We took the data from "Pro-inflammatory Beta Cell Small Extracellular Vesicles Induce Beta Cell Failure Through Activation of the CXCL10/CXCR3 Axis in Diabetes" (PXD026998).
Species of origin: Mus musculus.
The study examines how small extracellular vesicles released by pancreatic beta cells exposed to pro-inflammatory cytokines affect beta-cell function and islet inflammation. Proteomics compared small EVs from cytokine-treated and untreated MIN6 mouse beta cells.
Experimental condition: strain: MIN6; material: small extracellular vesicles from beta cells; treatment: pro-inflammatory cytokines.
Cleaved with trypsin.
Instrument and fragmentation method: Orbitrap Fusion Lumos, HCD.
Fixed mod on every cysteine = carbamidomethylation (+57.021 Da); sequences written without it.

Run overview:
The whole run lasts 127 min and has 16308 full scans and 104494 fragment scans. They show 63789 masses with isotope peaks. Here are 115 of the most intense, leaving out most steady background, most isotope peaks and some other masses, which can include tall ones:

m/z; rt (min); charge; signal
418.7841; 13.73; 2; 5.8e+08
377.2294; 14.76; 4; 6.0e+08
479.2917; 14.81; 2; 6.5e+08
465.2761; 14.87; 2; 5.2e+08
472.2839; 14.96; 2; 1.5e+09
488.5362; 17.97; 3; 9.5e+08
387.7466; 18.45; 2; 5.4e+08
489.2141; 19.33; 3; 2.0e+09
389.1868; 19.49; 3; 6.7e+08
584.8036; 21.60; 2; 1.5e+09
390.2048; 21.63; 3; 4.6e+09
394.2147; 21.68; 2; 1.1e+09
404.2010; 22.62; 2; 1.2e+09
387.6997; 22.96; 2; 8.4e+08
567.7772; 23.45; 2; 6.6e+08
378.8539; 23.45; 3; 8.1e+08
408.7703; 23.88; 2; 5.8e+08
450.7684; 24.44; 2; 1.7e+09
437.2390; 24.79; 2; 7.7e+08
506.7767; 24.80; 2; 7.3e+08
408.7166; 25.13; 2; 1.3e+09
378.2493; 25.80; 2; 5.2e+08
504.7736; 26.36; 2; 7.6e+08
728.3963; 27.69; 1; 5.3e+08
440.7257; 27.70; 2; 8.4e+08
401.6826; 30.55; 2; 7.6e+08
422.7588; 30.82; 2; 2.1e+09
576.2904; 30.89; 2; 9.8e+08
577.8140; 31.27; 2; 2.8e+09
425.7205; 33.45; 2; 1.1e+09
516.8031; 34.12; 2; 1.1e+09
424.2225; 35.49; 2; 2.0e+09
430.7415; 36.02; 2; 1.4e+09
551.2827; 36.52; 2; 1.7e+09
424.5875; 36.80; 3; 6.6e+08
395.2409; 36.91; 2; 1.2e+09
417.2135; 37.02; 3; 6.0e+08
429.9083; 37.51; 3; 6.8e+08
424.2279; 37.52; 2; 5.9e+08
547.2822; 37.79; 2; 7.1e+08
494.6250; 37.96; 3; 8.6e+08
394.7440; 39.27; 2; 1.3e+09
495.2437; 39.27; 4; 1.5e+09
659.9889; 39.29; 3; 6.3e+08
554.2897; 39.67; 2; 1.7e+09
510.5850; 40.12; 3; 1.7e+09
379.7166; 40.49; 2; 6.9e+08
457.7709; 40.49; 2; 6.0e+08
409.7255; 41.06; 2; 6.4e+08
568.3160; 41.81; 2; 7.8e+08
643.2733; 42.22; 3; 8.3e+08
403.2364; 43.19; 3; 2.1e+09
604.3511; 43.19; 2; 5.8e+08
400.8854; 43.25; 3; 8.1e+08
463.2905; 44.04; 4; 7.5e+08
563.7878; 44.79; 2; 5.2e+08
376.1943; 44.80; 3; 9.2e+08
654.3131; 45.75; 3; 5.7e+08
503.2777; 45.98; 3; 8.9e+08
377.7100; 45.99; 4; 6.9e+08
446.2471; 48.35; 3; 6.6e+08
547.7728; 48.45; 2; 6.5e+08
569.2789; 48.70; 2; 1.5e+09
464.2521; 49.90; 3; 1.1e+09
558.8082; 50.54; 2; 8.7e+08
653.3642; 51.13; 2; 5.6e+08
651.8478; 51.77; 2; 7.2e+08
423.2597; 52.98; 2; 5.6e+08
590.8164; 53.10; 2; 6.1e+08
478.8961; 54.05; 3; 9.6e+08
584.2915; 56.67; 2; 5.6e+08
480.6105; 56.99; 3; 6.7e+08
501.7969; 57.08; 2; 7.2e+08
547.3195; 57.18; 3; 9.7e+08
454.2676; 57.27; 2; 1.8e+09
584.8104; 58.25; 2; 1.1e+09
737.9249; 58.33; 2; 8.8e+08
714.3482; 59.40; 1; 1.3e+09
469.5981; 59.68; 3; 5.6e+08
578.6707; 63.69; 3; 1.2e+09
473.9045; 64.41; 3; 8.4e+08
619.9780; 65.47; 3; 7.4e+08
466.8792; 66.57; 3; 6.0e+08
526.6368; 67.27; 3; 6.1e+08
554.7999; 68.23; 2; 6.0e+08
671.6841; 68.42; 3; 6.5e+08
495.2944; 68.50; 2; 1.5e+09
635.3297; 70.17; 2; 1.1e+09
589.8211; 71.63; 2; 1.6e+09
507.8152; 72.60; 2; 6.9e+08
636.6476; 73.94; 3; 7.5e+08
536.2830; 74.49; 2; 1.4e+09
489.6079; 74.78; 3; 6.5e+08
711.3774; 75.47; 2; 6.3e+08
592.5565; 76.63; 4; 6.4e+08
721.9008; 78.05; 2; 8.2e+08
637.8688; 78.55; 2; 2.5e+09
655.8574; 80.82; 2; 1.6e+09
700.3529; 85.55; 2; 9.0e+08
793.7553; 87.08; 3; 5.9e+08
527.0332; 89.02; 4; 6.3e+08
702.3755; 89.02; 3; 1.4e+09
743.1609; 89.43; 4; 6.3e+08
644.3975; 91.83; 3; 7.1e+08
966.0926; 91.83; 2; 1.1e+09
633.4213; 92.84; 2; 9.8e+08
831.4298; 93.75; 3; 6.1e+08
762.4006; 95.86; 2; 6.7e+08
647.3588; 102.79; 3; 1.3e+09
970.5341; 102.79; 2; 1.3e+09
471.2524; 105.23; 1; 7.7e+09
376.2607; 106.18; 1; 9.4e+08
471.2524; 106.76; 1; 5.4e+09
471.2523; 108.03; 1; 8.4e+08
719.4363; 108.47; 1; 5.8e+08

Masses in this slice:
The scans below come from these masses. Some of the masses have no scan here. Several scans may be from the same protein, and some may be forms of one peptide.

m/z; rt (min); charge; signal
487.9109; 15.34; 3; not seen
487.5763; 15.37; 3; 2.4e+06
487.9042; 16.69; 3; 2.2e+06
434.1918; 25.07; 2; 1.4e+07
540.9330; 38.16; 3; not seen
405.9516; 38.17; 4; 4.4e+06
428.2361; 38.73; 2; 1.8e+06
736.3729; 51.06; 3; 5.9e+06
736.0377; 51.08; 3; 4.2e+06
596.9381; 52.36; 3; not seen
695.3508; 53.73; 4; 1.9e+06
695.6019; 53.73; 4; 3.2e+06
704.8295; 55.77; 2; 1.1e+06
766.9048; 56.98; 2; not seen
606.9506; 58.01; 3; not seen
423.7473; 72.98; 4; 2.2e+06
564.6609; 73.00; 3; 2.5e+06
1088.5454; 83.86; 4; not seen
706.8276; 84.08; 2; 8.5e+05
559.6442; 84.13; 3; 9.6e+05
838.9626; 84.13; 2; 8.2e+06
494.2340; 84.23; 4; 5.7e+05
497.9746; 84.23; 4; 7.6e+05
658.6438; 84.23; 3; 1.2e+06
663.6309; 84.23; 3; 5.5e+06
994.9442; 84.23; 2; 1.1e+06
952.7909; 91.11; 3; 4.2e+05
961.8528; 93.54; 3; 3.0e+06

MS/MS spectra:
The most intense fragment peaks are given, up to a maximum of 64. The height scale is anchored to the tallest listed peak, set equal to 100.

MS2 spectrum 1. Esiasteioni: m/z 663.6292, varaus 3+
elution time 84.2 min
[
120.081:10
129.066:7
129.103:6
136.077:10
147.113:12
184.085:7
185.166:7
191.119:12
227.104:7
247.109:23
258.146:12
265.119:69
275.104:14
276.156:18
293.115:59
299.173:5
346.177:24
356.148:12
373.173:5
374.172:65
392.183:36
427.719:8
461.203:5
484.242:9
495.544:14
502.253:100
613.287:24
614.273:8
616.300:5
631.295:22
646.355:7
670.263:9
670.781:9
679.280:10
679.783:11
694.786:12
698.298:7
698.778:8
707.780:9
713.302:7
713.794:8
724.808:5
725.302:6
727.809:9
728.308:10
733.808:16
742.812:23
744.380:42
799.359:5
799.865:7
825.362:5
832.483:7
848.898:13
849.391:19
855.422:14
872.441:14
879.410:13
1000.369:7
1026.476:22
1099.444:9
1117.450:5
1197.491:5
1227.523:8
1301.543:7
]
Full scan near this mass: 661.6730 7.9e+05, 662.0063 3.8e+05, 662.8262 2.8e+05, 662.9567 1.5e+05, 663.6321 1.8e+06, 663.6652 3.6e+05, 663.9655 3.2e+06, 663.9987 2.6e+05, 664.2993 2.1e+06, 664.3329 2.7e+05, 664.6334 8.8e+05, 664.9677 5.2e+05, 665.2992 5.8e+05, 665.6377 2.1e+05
Possible identities:
  EYVLPSFEVQLEPEEK + an iron(III) ion in place of three protons (+52.911 Da) (site open)	0.90
Peak annotations: 120.081 F immonium; 129.103 y1-H2O; 136.077 Y immonium; 147.113 y1; 227.104 int. EP; 258.146 y2-H2O; 265.119 a2; 275.104 b2-H2O; 276.156 y2; 293.115 b2; 356.148 int. EPE; 374.172 b3-H2O; 392.183 b3; 427.719 y7-H2O 2+; 484.242 y4-H2O; 502.253 y4; 613.287 y5-H2O; 614.273 y5-NH3; 631.295 y5; 733.808 y12-H2O 2+; 742.812 y12 2+; 744.380 y6; 799.359 y13 2+; 799.865 y13 2+ M+1; 855.422 y7-NH3; 872.441 y7; 1000.369 b8-H2O; 1099.444 b9-H2O; 1117.450 b9

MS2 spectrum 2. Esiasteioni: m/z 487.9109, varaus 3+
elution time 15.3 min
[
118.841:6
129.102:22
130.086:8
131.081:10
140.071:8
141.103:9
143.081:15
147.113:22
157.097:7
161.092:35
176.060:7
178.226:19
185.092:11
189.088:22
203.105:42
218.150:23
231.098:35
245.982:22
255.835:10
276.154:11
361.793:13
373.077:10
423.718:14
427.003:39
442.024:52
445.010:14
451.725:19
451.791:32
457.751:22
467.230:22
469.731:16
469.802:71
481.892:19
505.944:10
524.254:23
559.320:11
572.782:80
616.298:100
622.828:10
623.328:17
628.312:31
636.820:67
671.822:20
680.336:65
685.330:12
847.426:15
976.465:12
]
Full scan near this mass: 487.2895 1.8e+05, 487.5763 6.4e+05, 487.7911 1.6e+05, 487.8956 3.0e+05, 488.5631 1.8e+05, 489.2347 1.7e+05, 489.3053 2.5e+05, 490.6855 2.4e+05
Possible identities:
  TSQNREGEANGVAK selected as M+1	0.90
Protein: Signal transducer and activator of transcription 1 (Stat1, P42225)
Peak annotations: 129.102 y1-H2O; 130.086 y1-NH3; 147.113 y1; 161.092 a2; 189.088 b2; 218.150 y2; 559.320 y6; 572.782 y11 2+; 628.312 y12-NH3 2+; 636.820 y12 2+; 671.822 y13-NH3 2+; 680.336 y13 2+

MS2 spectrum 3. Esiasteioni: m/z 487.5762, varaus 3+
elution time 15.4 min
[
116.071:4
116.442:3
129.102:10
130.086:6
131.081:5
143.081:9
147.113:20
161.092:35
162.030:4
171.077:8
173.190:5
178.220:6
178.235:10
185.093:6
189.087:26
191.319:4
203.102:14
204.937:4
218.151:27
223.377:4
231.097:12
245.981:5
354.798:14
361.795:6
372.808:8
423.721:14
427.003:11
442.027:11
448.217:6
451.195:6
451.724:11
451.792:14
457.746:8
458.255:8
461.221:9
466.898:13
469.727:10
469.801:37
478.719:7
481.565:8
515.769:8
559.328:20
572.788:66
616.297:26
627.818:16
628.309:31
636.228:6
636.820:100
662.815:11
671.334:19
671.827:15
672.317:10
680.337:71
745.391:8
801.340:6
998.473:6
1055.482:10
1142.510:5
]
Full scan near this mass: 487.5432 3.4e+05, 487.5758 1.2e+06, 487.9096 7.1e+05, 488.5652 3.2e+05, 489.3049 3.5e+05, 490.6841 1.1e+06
Possible identities:
  TSQNREGEANGVAK	0.99
Protein: Signal transducer and activator of transcription 1 (Stat1, P42225)
Peak annotations: 129.102 y1-H2O; 130.086 y1-NH3; 147.113 y1; 161.092 a2; 171.077 b2-H2O; 189.087 b2; 218.151 y2; 515.769 y10 2+; 559.328 y6; 572.788 y11 2+; 627.818 y12-H2O 2+; 628.309 y12-NH3 2+; 636.820 y12 2+; 671.334 y7-NH3; 671.827 y13-NH3 2+; 680.337 y13 2+; 745.391 y8

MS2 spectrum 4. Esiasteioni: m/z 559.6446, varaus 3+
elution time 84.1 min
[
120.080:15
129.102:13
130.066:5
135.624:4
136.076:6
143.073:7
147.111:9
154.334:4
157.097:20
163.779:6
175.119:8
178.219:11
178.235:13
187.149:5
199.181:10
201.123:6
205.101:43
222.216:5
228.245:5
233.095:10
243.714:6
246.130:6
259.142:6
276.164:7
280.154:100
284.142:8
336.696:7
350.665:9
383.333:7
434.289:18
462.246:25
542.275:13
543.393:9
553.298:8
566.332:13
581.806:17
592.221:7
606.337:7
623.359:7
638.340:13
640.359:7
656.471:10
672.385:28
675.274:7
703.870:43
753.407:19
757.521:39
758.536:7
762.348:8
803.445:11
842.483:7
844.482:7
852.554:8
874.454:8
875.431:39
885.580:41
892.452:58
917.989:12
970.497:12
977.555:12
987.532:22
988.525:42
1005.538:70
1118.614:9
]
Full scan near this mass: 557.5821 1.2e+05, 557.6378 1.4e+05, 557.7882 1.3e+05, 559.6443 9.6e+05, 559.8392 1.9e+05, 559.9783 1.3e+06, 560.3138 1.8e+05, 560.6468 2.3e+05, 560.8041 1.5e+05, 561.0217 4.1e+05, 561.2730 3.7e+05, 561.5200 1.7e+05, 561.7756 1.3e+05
Possible identities:
  LLGPNAGPDGLIPWTR	0.99
Protein: Signal transducer and activator of transcription 1 (Stat1, P42225)
Peak annotations: 175.119 y1; 199.181 a2; 259.142 y2-NH3; 276.164 y2; 280.154 y4 2+; 284.142 int. PW; 336.696 y5 2+; 462.246 y3; 542.275 y4-NH3; 566.332 b6; 623.359 b7; 672.385 y5; 842.483 y7; 875.431 b10-NH3; 892.452 b10; 987.532 b11-H2O; 1005.538 b11; 1118.614 b12

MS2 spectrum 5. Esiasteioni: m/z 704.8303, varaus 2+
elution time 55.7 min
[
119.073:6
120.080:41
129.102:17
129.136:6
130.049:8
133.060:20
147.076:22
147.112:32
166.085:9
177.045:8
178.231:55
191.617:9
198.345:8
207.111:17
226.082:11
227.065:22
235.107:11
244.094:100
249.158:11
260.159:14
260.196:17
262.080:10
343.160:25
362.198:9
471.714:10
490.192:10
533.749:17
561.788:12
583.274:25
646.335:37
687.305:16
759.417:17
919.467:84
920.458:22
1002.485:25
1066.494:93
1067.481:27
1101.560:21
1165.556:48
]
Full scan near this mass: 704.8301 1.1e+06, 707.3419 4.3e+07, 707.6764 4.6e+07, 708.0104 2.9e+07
Possible identities:
  DQVM[Oxidation]CIEQEIK	0.99
Protein: Signal transducer and activator of transcription 1 (Stat1, P42225)
Peak annotations: 129.102 y1-H2O; 147.112 y1; 226.082 b2-H2O; 227.065 b2-NH3; 244.094 b2; 260.196 y2; 343.160 b3; 490.192 b4; 533.749 y8 2+; 583.274 y9 2+; 646.335 y5; 759.417 y6; 919.467 y7; 1002.485 y8-CH4SO; 1066.494 y8; 1101.560 y9-CH4SO; 1165.556 y9

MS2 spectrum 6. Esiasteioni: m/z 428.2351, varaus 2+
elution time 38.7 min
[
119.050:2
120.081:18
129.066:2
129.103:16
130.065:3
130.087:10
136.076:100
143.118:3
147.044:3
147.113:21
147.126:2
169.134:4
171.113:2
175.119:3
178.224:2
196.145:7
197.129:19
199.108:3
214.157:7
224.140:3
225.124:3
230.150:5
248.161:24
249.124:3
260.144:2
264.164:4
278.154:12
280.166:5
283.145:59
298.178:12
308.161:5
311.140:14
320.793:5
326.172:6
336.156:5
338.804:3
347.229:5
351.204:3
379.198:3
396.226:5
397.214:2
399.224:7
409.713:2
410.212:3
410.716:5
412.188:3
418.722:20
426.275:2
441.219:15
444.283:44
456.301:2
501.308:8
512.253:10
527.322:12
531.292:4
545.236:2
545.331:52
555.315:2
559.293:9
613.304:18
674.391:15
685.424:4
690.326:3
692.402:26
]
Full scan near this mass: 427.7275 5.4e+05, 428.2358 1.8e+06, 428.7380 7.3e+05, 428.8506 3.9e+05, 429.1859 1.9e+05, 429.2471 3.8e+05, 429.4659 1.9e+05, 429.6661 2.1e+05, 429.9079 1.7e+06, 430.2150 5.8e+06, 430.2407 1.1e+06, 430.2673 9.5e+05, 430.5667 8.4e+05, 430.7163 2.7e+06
Possible identities:
  YFTPVTK	0.99
Peak annotations: 120.081 F immonium; 129.103 y1-H2O; 130.087 y1-NH3; 136.076 Y immonium; 147.113 y1; 169.134 int. PV-CO; 171.113 int. TP-CO; 197.129 int. PV; 199.108 int. TP; 230.150 y2-H2O; 248.161 y2; 249.124 int. FT; 264.164 y5-H2O 2+; 280.166 int. TPV-H2O; 283.145 a2; 298.178 int. TPV; 311.140 b2; 347.229 y3; 399.224 int. TPVT; 412.188 b3; 426.275 y4-H2O; 444.283 y4; 527.322 y5-H2O; 545.331 y5; 674.391 y6-H2O; 692.402 y6

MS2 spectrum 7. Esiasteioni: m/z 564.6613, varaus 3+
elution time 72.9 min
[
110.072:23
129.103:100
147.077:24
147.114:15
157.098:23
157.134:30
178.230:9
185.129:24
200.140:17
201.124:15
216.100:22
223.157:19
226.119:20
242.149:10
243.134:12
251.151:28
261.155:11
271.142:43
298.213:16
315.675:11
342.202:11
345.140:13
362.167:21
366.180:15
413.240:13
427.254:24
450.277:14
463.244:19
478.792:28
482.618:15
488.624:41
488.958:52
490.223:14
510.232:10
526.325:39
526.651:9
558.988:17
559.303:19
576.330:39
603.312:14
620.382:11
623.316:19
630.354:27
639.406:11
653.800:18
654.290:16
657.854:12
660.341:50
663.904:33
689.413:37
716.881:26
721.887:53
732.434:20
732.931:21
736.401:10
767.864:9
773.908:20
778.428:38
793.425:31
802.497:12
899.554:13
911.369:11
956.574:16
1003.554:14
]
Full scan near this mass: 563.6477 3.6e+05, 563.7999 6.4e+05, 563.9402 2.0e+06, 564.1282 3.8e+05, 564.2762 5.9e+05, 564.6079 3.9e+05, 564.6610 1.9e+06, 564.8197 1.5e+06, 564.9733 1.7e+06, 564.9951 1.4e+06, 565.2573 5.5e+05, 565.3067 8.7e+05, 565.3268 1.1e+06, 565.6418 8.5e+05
Possible identities:
  DIHSGLIGPLLICRK	0.99
Peak annotations: 110.072 H immonium; 129.103 y1-H2O; 147.114 y1; 201.124 a2; 366.180 b3; 450.277 y7 2+; 463.244 y3; 478.792 y8 2+; 488.624 y13 3+; 488.958 y13 3+ M+1; 510.232 b5; 558.988 p-NH3 3+; 559.303 y4-NH3; 576.330 y4; 620.382 y11 2+; 623.316 b6; 663.904 y12 2+; 689.413 y5; 732.434 y13 2+; 732.931 y13 2+ M+1; 736.401 b7; 793.425 b8; 802.497 y6; 899.554 y7; 956.574 y8; 1003.554 b10
Another precursor seems to contribute: AILEVLQSQGA/2 at m/z 564.82, with 147.077 y2; 185.129 b2; 298.213 b3; 362.167 y4; 427.254 b4; 526.325 b5; 603.312 y6; 639.406 b6

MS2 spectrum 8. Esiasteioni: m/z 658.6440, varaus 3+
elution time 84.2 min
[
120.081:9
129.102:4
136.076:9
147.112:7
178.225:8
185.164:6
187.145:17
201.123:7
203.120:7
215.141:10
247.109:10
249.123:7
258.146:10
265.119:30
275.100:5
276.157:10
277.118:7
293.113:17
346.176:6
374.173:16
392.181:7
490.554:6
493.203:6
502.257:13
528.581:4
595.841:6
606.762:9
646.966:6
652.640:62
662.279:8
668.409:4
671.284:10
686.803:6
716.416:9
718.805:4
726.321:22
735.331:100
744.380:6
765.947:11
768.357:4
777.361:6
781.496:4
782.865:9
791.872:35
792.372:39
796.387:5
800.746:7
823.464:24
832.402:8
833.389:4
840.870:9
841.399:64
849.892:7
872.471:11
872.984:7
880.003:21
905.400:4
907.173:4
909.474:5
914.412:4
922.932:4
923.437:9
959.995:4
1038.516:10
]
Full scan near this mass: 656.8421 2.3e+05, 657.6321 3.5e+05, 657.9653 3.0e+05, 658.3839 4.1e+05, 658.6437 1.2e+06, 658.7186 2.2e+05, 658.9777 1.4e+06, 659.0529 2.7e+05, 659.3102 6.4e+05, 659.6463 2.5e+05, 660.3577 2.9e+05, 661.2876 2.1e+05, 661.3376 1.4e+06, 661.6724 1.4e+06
Relative to scan 1, this peptide measures about 14.96 Da lighter. Recurring here: scan 1's b2, b3, y1, y2, y4 and y6. Moved by the same mass, divided by the ion's charge: scan 1's y12 2+ to 735.331, y13 2+ to 791.872.
Possible identities:
  EYVLPSFEVQLEPEEK + a potassium ion in place of a proton (+37.956 Da) (site open)	0.90
Peak annotations: 120.081 F immonium; 129.102 y1-H2O; 136.076 Y immonium; 147.112 y1; 258.146 y2-H2O; 265.119 a2; 275.100 b2-H2O; 276.157 y2; 293.113 b2; 374.173 b3-H2O; 392.181 b3; 502.257 y4; 652.640 p-H2O 3+; 686.803 y11 2+; 726.321 y12-H2O 2+; 735.331 y12 2+; 744.380 y6; 782.865 y13-H2O 2+; 791.872 y13 2+; 792.372 y13 2+ M+1; 832.402 y14-H2O 2+; 841.399 y14 2+; 914.412 y15-NH3 2+; 922.932 y15 2+; 923.437 y15 2+ M+1

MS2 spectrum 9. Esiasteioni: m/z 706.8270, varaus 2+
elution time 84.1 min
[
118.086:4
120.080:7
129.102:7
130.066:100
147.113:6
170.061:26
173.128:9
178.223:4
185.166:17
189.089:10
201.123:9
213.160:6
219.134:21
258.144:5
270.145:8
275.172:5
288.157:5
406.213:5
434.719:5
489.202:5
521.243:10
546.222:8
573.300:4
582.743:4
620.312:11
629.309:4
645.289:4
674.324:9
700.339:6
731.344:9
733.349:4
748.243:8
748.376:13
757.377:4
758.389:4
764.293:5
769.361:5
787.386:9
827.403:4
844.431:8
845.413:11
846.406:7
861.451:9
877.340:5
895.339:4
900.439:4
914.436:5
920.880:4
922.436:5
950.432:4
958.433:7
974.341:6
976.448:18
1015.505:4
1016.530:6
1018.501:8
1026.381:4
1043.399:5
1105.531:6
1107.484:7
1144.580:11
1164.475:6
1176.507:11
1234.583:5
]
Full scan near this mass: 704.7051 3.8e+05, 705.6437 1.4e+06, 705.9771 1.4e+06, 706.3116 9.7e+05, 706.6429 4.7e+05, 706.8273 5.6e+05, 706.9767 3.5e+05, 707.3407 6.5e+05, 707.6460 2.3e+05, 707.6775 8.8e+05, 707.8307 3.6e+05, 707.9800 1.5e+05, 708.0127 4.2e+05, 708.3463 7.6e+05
Possible identities:
  IVGPEFDSMMSTV	0.99
Protein: Signal transducer and activator of transcription 1 (Stat1, P42225)
Peak annotations: 118.086 y1; 120.080 F immonium; 185.166 a2; 201.123 y2-H2O; 213.160 b2; 219.134 y2; 288.157 y3-H2O; 489.202 int. PEFD; 827.403 b8-H2O; 845.413 b8; 958.433 b9-H2O; 976.448 b9; 1107.484 b10; 1176.507 b11-H2O
Another precursor seems to contribute: HTFSGVASVESSSGEAFHVGK/3 at m/z 707.34, with 147.113 y1; 629.309 b6; 700.339 b7; 844.431 y8; 1018.501 y10; 1105.531 y11

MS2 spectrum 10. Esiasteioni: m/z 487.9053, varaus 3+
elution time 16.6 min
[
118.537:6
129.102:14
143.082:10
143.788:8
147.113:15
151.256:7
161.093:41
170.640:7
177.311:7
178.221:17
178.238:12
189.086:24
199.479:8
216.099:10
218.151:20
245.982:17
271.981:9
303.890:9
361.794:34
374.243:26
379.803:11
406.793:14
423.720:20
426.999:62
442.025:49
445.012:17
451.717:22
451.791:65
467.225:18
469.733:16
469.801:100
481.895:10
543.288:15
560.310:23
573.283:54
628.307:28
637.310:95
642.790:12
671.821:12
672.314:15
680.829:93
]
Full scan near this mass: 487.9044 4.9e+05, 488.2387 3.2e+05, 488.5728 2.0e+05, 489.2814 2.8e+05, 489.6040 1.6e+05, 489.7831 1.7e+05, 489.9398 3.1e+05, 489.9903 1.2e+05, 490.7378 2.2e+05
Relative to scan 3, the neutral mass is about 0.99 Da heavier. Shared peaks include scan 3's b2, y1 and y2. Shifted by that mass, divided by the ion's charge: scan 3's y6 to 560.310, y11 2+ to 573.283, y12 2+ to 637.310, y13 2+ to 680.829.
Possible identities:
  TSQNREGEAN[Deamidated]GVAK	0.95
Protein: Signal transducer and activator of transcription 1 (Stat1, P42225)
Peak annotations: 129.102 y1-H2O; 147.113 y1; 161.093 a2; 189.086 b2; 216.099 int. SQ; 218.151 y2; 374.243 y4; 481.895 p-H2O 3+; 560.310 y6; 573.283 y11 2+; 628.307 y12-H2O 2+; 637.310 y12 2+; 671.821 y13-H2O 2+; 672.314 y7-NH3; 680.829 y13 2+

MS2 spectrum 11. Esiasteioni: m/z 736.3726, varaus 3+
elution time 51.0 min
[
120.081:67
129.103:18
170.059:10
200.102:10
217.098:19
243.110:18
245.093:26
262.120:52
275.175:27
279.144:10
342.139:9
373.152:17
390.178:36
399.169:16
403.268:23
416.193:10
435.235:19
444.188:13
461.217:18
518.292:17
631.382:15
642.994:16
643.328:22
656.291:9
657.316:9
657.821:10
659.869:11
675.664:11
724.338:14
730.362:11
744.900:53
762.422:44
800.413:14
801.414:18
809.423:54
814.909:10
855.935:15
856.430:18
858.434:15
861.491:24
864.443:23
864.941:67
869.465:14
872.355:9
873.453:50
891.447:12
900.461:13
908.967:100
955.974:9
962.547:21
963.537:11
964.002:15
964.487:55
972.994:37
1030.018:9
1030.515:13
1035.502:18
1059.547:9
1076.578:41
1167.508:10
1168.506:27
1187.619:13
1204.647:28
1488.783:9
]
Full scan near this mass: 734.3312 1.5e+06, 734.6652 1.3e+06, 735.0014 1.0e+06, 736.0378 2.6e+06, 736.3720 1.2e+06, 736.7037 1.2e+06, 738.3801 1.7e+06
Possible identities:
  FNQAQEGNIQNTVMLDKQK selected as M+1	0.99
Protein: Signal transducer and activator of transcription 1 (Stat1, P42225)
Peak annotations: 120.081 F immonium; 129.103 y1-H2O; 200.102 int. QA; 243.110 int. NQ; 245.093 b2-NH3; 262.120 b2; 275.175 y2; 373.152 b3-NH3; 390.178 b3; 403.268 y3; 444.188 b4-NH3; 461.217 b4; 518.292 y4; 631.382 y5; 730.362 p-NH3 3+; 744.900 y13 2+; 762.422 y6; 800.413 y14-H2O 2+; 809.423 y14 2+; 861.491 y7; 864.443 y15-H2O 2+; 864.941 y15-NH3 2+; 872.355 b8-NH3; 873.453 y15 2+; 900.461 y16-NH3 2+; 908.967 y16 2+; 962.547 y8; 964.002 y17-H2O 2+; 964.487 y17-NH3 2+; 972.994 y17 2+; 1030.018 y18 2+; 1030.515 b18 2+; 1059.547 y9-NH3; 1076.578 y9; 1187.619 y10-NH3; 1204.647 y10; 1488.783 y13

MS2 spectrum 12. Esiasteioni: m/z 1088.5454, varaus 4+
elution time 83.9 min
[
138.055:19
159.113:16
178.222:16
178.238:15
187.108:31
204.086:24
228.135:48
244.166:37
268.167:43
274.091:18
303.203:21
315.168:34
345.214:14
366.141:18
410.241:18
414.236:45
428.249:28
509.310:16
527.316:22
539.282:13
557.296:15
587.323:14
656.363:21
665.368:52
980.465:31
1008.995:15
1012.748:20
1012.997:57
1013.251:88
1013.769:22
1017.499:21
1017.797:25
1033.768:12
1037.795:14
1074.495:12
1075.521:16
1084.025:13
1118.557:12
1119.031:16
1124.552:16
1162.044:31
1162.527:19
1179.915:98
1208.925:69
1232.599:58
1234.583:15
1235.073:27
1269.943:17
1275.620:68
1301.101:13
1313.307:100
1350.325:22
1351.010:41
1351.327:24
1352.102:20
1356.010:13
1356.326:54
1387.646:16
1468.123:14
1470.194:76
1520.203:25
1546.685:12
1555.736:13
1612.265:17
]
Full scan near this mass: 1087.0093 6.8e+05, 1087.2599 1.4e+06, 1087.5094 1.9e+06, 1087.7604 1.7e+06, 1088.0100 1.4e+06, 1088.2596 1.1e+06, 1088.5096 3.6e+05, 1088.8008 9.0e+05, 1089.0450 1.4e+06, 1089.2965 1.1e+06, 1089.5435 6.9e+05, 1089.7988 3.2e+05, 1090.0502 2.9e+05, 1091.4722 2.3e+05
Possible identities:
  VSVQLEASPAFLAVPEKEQETYCICGN[Deamidated]GRQTVSWAVTPK	0.85
  another sequence or form	0.15
Peak annotations: 159.113 a2; 187.108 b2; 228.135 int. VQ; 244.166 y2; 268.167 b3-H2O; 315.168 int. SVQ; 345.214 y3; 414.236 b4; 428.249 int. SVQL; 509.310 b5-H2O; 527.316 b5; 656.363 b6; 665.368 y12 2+; 980.465 y25 3+; 1084.025 p-H2O 4+; 1179.915 y31 3+; 1208.925 y32 3+; 1232.599 y33 3+; 1275.620 y34 3+; 1313.307 y35 3+; 1356.010 y36 3+; 1470.194 y25 2+

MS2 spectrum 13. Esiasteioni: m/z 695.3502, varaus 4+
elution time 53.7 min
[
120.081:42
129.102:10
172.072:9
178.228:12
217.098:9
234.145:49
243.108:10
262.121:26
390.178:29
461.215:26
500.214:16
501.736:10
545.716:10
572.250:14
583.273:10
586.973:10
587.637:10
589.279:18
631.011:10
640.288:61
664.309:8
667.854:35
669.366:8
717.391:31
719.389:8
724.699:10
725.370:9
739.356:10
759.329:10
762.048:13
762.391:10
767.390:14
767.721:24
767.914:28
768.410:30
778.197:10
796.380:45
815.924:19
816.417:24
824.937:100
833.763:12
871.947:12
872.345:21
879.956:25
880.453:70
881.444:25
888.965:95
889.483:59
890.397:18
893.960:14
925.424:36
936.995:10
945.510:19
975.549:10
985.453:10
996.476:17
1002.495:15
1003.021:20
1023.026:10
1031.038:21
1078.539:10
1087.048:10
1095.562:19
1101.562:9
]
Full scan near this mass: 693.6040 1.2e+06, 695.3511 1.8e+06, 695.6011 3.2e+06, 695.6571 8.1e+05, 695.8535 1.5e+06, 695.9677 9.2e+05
Possible identities:
  FNQAQEGNIQNTVMLDKQKELDSK	0.99
Protein: Signal transducer and activator of transcription 1 (Stat1, P42225)
Peak annotations: 120.081 F immonium; 129.102 y1-H2O; 172.072 int. GN; 234.145 y2; 243.108 int. NQ; 262.121 b2; 390.178 b3; 461.215 b4; 572.250 b5-NH3; 589.279 b5; 667.854 y11 2+; 717.391 y12 2+; 719.389 y6; 767.914 y13 2+; 768.410 y13 2+ M+1; 815.924 y14-H2O 2+; 816.417 y14-NH3 2+; 824.937 y14 2+; 879.956 y15-H2O 2+; 880.453 y15-NH3 2+; 888.965 y15 2+; 936.995 y16-NH3 2+; 945.510 y16 2+; 975.549 y8; 1031.038 y18 2+; 1087.048 y19-NH3 2+; 1095.562 y19 2+
Another precursor seems to contribute: LNECLEGNCAEGVGMNYR/3 at m/z 695.97, with 640.288 y5; 739.356 y6; 796.380 y7; 925.424 y8

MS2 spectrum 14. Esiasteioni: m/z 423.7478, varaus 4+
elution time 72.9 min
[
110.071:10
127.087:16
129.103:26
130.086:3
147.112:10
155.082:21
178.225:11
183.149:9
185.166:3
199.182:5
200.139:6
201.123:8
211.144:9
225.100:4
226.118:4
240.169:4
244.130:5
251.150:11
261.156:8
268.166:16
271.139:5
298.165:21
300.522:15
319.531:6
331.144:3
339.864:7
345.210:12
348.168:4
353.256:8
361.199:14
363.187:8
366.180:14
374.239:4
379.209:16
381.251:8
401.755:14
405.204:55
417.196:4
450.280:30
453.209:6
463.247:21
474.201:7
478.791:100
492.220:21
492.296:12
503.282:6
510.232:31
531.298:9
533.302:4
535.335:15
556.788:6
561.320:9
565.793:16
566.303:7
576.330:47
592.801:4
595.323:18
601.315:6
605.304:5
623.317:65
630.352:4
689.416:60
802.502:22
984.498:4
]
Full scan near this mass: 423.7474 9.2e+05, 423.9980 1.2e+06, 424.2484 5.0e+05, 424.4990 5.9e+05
Same neutral mass as scan 7, at another charge and at about the same time. Recurring here: that scan's b6, y1, y3, y4, y5, y6, y7 2+ and y8 2+.
Possible identities:
  DIHSGLIGPLLICRK	0.99
Peak annotations: 110.071 H immonium; 127.087 int. GP-CO; 129.103 y1-H2O; 130.086 y1-NH3; 147.112 y1; 155.082 int. GP; 183.149 int. PL-CO; 201.123 a2; 211.144 int. PL; 225.100 int. HS; 251.150 int. IH; 268.166 y6 3+; 300.522 y7 3+; 319.531 y8 3+; 345.210 y5 2+; 348.168 b3-H2O; 366.180 b3; 381.251 int. LIGP; 401.755 y6 2+; 450.280 y7 2+; 453.209 b4; 463.247 y3; 478.791 y8 2+; 492.220 b5-H2O; 510.232 b5; 535.335 y9 2+; 576.330 y4; 595.323 a6; 605.304 b6-H2O; 623.317 b6; 689.416 y5; 802.502 y6

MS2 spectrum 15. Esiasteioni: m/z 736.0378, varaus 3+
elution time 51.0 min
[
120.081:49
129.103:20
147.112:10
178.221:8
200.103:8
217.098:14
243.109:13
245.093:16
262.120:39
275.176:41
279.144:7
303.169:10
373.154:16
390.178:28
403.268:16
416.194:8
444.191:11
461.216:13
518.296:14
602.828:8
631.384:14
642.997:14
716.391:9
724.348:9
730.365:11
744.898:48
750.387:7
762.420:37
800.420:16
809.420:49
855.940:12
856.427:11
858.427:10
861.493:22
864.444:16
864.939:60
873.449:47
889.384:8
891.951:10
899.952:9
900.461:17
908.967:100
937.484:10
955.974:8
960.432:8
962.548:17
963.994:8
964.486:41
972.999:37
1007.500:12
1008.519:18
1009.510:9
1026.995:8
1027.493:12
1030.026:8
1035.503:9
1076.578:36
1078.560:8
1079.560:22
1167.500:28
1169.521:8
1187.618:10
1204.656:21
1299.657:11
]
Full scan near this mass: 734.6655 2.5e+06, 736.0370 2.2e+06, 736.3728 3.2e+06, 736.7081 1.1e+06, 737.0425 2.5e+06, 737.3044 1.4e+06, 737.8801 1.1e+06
Against scan 13, the neutral mass is about 572.28 Da lighter. Recurring here: scan 13's b2, b3 and b4. Moved by the same mass, divided by the ion's charge: scan 13's y6 to 147.112 (y1 here), y8 to 403.268 (y3 here), y15 2+ to 602.828 (y10 2+ here), y18 2+ to 744.898 (y13 2+ here), y19 2+ to 809.420 (y14 2+ here).
Possible identities:
  FNQAQEGNIQNTVMLDKQK	0.99
Protein: Signal transducer and activator of transcription 1 (Stat1, P42225)
Peak annotations: 120.081 F immonium; 129.103 y1-H2O; 147.112 y1; 200.103 int. QA; 243.109 int. NQ; 245.093 b2-NH3; 262.120 b2; 275.176 y2; 373.154 b3-NH3; 390.178 b3; 403.268 y3; 444.191 b4-NH3; 461.216 b4; 518.296 y4; 602.828 y10 2+; 631.384 y5; 716.391 y12 2+; 730.365 p-NH3 3+; 744.898 y13 2+; 762.420 y6; 800.420 y14-H2O 2+; 809.420 y14 2+; 861.493 y7; 864.444 y15-H2O 2+; 864.939 y15-NH3 2+; 873.449 y15 2+; 889.384 b8; 900.461 y16-NH3 2+; 908.967 y16 2+; 962.548 y8; 963.994 y17-H2O 2+; 964.486 y17-NH3 2+; 972.999 y17 2+; 1030.026 y18 2+; 1076.578 y9; 1187.618 y10-NH3

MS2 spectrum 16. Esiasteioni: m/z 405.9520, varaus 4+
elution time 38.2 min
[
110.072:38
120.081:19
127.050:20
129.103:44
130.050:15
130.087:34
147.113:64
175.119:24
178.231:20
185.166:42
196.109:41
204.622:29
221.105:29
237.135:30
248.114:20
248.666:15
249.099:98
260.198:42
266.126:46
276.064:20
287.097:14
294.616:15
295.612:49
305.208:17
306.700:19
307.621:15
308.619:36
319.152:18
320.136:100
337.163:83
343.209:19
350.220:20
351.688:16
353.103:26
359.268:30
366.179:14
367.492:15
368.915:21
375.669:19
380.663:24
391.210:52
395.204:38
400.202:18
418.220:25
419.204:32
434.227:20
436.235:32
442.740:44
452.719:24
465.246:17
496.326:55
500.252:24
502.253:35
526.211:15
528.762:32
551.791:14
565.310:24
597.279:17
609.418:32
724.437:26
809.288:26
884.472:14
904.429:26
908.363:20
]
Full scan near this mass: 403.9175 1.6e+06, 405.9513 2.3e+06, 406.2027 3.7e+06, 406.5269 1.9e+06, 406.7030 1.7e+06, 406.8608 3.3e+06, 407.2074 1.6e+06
Possible identities:
  QHAVEGDCDIHVLK	0.99
Peak annotations: 110.072 H immonium; 129.103 y1-H2O; 130.087 y1-NH3; 147.113 y1; 237.135 int. HV; 248.114 b2-H2O; 248.666 y4 2+; 249.099 b2-NH3; 260.198 y2; 266.126 b2; 276.064 int. DC; 305.208 y5 2+; 319.152 b3-H2O; 320.136 b3-NH3; 337.163 b3; 350.220 int. IHV; 359.268 y3; 366.179 int. DIH; 418.220 b4-H2O; 419.204 b4-NH3; 434.227 y7-NH3 2+; 436.235 b4; 442.740 y7 2+; 465.246 int. DIHV; 496.326 y4; 500.252 y8 2+; 526.211 int. CDIH; 528.762 y9 2+; 724.437 y6; 884.472 y7

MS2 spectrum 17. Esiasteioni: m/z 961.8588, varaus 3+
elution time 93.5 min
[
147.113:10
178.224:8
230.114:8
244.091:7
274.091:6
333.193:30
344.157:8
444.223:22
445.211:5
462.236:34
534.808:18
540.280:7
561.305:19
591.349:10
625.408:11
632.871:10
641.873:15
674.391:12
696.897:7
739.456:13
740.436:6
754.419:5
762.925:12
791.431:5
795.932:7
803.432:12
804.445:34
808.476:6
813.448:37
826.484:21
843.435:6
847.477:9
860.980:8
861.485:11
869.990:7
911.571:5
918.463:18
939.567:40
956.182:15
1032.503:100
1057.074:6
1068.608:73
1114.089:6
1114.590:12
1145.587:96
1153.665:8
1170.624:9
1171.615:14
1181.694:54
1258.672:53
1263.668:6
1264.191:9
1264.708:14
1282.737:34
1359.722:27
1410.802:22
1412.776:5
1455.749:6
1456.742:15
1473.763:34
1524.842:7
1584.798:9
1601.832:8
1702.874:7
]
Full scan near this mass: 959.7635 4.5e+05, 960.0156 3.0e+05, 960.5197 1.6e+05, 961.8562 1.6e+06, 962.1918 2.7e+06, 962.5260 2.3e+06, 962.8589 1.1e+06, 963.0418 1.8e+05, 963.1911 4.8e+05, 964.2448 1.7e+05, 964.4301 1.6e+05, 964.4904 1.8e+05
Possible identities:
  IRELLNSIELTQNTLINDELVEWK	0.99
Protein: Signal transducer and activator of transcription 1 (Stat1, P42225)
Peak annotations: 147.113 y1; 230.114 int. TQ; 333.193 y2; 344.157 int. TQN; 444.223 y3-H2O; 445.211 y3-NH3; 462.236 y3; 534.808 b9 2+; 561.305 y4; 591.349 b10 2+; 625.408 b5; 632.871 b11-H2O 2+; 641.873 b11 2+; 674.391 y5; 696.897 b12-H2O 2+; 739.456 b6; 754.419 b13-NH3 2+; 762.925 b13 2+; 803.432 y6; 804.445 b14-H2O 2+; 808.476 b7-H2O; 813.448 b14 2+; 826.484 b7; 860.980 b15-H2O 2+; 861.485 b15-NH3 2+; 869.990 b15 2+; 911.571 a8; 918.463 y7; 939.567 b8; 956.182 p-NH3 3+; 1032.503 y8; 1068.608 b9; 1145.587 y9; 1181.694 b10; 1258.672 y10; 1282.737 b11; 1359.722 y11; 1410.802 b12; 1455.749 y12-H2O; 1456.742 y12-NH3; 1473.763 y12; 1524.842 b13; 1584.798 y13-NH3; 1601.832 y13; 1702.874 y14

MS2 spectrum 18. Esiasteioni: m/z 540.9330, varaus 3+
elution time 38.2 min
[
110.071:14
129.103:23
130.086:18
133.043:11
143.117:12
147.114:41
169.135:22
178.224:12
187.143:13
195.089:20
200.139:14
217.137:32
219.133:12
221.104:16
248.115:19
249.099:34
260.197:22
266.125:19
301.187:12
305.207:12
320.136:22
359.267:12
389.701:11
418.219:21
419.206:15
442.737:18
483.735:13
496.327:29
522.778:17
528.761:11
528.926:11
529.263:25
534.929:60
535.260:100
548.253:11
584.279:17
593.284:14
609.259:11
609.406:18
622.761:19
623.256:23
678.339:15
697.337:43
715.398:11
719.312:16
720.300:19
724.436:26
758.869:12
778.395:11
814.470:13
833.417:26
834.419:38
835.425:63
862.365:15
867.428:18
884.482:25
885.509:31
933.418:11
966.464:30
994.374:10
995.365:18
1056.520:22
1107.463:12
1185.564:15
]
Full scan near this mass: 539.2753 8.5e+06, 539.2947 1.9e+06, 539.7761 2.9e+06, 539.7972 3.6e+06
The same neutral mass as scan 16, at another charge and at about the same time. The peaks in common include scan 16's y2, y3, y4, y5 2+, y6, y7, y7 2+ and y9 2+.
Possible identities:
  QHAVEGDCDIHVLK	0.99
Peak annotations: 110.071 H immonium; 129.103 y1-H2O; 130.086 y1-NH3; 133.043 C(cam) immonium; 147.114 y1; 248.115 b2-H2O; 249.099 b2-NH3; 260.197 y2; 266.125 b2; 305.207 y5 2+; 320.136 b3-NH3; 359.267 y3; 418.219 b4-H2O; 419.206 b4-NH3; 442.737 y7 2+; 496.327 y4; 528.761 y9 2+; 534.929 p-H2O 3+; 535.260 p-NH3 3+; 548.253 b5-NH3; 584.279 y10-H2O 2+; 593.284 y10 2+; 609.406 y5; 622.761 b11-H2O 2+; 623.256 b11-NH3 2+; 678.339 y12 2+; 719.312 b7-H2O; 720.300 b7-NH3; 724.436 y6; 867.428 y7-NH3; 884.482 y7; 994.374 b9-H2O; 995.365 b9-NH3; 1056.520 y9; 1107.463 b10-H2O; 1185.564 y10

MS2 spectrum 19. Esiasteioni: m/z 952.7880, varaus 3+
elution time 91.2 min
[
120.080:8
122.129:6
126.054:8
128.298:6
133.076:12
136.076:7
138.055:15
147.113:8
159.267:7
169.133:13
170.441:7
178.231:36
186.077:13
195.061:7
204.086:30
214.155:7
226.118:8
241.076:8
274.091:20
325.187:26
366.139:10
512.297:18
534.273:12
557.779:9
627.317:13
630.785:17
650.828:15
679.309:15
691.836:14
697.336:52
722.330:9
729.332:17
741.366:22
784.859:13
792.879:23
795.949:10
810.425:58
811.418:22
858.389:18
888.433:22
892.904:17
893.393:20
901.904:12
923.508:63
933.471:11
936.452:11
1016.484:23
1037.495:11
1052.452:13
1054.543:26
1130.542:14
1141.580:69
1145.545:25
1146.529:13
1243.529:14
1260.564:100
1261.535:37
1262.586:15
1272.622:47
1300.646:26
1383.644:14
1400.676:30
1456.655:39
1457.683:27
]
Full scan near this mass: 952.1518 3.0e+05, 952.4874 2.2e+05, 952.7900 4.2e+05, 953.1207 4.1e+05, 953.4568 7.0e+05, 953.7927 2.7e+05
Possible identities:
  RNLQDNFQEDPVQMSMIIYNCLK	0.99
Protein: Signal transducer and activator of transcription 1 (Stat1, P42225)
Peak annotations: 120.080 F immonium; 136.076 Y immonium; 147.113 y1; 325.187 int. PVQ; 512.297 b4; 534.273 y4; 627.317 b5; 630.785 b10 2+; 679.309 b11 2+; 691.836 y11-H2O 2+; 697.336 y5; 741.366 b6; 792.879 b13 2+; 810.425 y6; 858.389 b14 2+; 888.433 b7; 892.904 b15-H2O 2+; 893.393 b15-NH3 2+; 901.904 b15 2+; 923.508 y7; 1016.484 b8; 1054.543 y8; 1141.580 y9; 1145.545 b9; 1243.529 b10-NH3; 1260.564 b10; 1272.622 y10; 1383.644 y11-NH3; 1400.676 y11

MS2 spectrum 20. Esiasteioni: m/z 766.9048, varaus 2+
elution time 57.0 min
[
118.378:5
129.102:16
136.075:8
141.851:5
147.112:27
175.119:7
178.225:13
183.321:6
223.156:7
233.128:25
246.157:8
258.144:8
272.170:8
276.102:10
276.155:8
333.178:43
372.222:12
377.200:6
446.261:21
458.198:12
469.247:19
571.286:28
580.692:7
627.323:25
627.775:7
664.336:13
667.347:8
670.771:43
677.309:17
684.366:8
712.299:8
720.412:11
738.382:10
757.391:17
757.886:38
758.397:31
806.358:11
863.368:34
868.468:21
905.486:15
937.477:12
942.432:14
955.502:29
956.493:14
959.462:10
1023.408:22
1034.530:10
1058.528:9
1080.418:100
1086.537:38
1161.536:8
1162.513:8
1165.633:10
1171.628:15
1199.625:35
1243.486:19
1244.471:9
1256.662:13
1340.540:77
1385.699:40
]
Possible identities:
  RGLNADQLSMLGEK selected as M+1	0.99
Protein: Signal transducer and activator of transcription 1 (Stat1, P42225)
Peak annotations: 129.102 y1-H2O; 147.112 y1; 258.144 y2-H2O; 276.155 y2; 333.178 y3; 446.261 y4; 469.247 b9-H2O 2+; 627.323 b6; 664.336 y6; 757.391 p-H2O 2+; 757.886 p-NH3 2+; 868.468 b8; 905.486 y8; 937.477 b9-H2O; 955.502 b9; 1086.537 b10; 1171.628 a11; 1199.625 b11; 1256.662 b12; 1385.699 b13

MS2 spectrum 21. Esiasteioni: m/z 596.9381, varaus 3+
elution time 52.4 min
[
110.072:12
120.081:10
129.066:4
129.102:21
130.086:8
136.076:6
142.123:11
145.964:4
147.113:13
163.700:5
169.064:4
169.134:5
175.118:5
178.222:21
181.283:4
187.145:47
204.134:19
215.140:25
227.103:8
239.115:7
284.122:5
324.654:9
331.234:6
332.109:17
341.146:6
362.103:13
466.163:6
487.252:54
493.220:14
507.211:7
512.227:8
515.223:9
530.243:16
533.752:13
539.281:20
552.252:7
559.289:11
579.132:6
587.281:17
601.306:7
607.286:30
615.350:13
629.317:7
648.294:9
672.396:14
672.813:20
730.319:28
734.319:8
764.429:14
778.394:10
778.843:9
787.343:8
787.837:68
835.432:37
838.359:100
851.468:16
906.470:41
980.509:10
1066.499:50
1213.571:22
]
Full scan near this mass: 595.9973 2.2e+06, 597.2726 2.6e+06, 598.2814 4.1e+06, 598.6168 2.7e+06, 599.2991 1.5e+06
Possible identities:
  ITDN[Deamidated]MFCAGYKPGEGK	0.99
Peak annotations: 120.081 F immonium; 129.066 int. AG; 129.102 y1-H2O; 130.086 y1-NH3; 136.076 Y immonium; 147.113 y1; 187.145 a2; 204.134 y2; 215.140 b2; 332.109 int. TDN[Deamidated]; 341.146 int. PGEG; 362.103 int. DN[Deamidated]M; 487.252 y5; 533.752 y10 2+; 607.286 y11 2+; 615.350 y6; 672.813 y12 2+; 730.319 y13 2+; 787.837 y14 2+; 835.432 y8; 838.359 y15 2+; 906.470 y9; 1066.499 y10; 1213.571 y11

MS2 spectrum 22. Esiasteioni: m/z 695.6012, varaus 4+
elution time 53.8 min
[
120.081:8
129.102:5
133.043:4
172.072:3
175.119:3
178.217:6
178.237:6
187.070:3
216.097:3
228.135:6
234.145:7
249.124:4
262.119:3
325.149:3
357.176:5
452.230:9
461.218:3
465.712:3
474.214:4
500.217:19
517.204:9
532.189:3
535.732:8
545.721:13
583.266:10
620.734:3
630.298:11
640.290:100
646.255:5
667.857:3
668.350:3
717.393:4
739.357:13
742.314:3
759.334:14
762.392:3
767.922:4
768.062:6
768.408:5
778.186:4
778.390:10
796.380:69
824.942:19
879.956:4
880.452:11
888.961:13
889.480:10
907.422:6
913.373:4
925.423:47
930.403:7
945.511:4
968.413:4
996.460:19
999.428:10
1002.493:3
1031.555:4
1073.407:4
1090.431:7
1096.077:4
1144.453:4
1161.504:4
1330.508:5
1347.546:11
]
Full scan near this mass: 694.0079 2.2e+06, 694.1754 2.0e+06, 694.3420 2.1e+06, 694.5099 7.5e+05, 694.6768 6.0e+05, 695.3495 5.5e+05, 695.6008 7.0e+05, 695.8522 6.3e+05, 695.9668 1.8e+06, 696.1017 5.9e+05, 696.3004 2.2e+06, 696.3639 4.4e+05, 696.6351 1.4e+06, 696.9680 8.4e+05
Possible identities:
  FNQAQEGNIQNTVMLDKQKELDSK selected as M+1	0.90
Protein: Signal transducer and activator of transcription 1 (Stat1, P42225)
Peak annotations: 120.081 F immonium; 129.102 y1-H2O; 234.145 y2; 262.119 b2; 461.218 b4; 667.857 y11 2+; 717.393 y12 2+; 767.922 y13 2+; 824.942 y14 2+; 879.956 y15-H2O 2+; 880.452 y15-NH3 2+; 888.961 y15 2+; 945.511 y16 2+

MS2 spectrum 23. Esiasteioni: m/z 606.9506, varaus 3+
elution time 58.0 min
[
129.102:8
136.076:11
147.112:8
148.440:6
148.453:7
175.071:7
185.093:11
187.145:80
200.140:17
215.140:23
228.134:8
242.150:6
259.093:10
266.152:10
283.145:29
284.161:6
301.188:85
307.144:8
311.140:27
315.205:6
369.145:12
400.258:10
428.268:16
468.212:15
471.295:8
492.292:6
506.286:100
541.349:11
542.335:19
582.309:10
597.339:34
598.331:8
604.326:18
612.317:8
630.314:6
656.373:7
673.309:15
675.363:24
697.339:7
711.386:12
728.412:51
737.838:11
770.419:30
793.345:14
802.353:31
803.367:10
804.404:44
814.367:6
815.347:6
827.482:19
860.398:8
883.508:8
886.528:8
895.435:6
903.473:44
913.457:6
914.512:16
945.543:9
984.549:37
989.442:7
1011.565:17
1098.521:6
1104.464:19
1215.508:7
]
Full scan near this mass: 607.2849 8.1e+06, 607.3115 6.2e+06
Possible identities:
  TLEELQDEYDFKCK selected as M+1	0.99
Protein: Signal transducer and activator of transcription 1 (Stat1, P42225)
Peak annotations: 129.102 y1-H2O; 136.076 Y immonium; 147.112 y1; 187.145 a2; 215.140 b2; 283.145 y4-NH3 2+; 307.144 y2; 582.309 y4; 673.309 y10 2+; 697.339 y5; 737.838 y11 2+; 793.345 y12-H2O 2+; 802.353 y12 2+; 860.398 y6; 989.442 y7; 1104.464 y8; 1215.508 y9-NH3

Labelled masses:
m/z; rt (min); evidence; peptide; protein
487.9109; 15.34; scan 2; TSQNREGEANGVAK selected as M+1; Stat1
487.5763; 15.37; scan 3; TSQNREGEANGVAK; Stat1
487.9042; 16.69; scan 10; TSQNREGEAN[Deamidated]GVAK; Stat1
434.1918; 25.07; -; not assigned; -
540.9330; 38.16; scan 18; QHAVEGDCDIHVLK; -
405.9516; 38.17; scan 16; QHAVEGDCDIHVLK; -
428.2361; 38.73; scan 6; YFTPVTK; -
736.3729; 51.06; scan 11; FNQAQEGNIQNTVMLDKQK selected as M+1; Stat1
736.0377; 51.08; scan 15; FNQAQEGNIQNTVMLDKQK; Stat1
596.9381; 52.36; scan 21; ITDN[Deamidated]MFCAGYKPGEGK; -
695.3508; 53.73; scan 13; FNQAQEGNIQNTVMLDKQKELDSK; Stat1
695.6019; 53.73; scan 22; FNQAQEGNIQNTVMLDKQKELDSK selected as M+1; Stat1
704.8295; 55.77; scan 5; DQVM[Oxidation]CIEQEIK; Stat1
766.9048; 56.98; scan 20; RGLNADQLSMLGEK selected as M+1; Stat1
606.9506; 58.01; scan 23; TLEELQDEYDFKCK selected as M+1; Stat1
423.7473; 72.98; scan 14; DIHSGLIGPLLICRK; -
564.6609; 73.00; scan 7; DIHSGLIGPLLICRK; -
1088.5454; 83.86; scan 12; VSVQLEASPAFLAVPEKEQETYCICGN[Deamidated]GRQTVSWAVTPK; -
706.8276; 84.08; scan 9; IVGPEFDSMMSTV; Stat1
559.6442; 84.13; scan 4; LLGPNAGPDGLIPWTR; Stat1
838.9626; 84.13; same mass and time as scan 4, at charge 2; LLGPNAGPDGLIPWTR; Stat1
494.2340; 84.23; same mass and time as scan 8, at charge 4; EYVLPSFEVQLEPEEK, carrying a potassium ion in place of a proton (+37.956 Da) at an undetermined site; -
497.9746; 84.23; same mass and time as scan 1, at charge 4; EYVLPSFEVQLEPEEK with an iron(III) ion in place of three protons (+52.911 Da) (unlocalised); -
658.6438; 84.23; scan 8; EYVLPSFEVQLEPEEK with a potassium ion in place of a proton (+37.956 Da) (unlocalised); -
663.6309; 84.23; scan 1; EYVLPSFEVQLEPEEK plus an iron(III) ion in place of three protons (+52.911 Da), site not determined; -
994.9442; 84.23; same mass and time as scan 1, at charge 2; EYVLPSFEVQLEPEEK plus an iron(III) ion in place of three protons (+52.911 Da), site not determined; -
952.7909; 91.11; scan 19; RNLQDNFQEDPVQMSMIIYNCLK; Stat1
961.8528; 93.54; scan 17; IRELLNSIELTQNTLINDELVEWK; Stat1

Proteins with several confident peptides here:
- Scans 2, 3, 4, 5, 9, 10, 11, 13, 15, 17, 19, 20, 22 and 23: 10 peptides of Signal transducer and activator of transcription 1 (Stat1, P42225). These scans cover residues 88-110, 122-145, 151-189, 217-240, 512-541 and 737-749 of its 749 residues.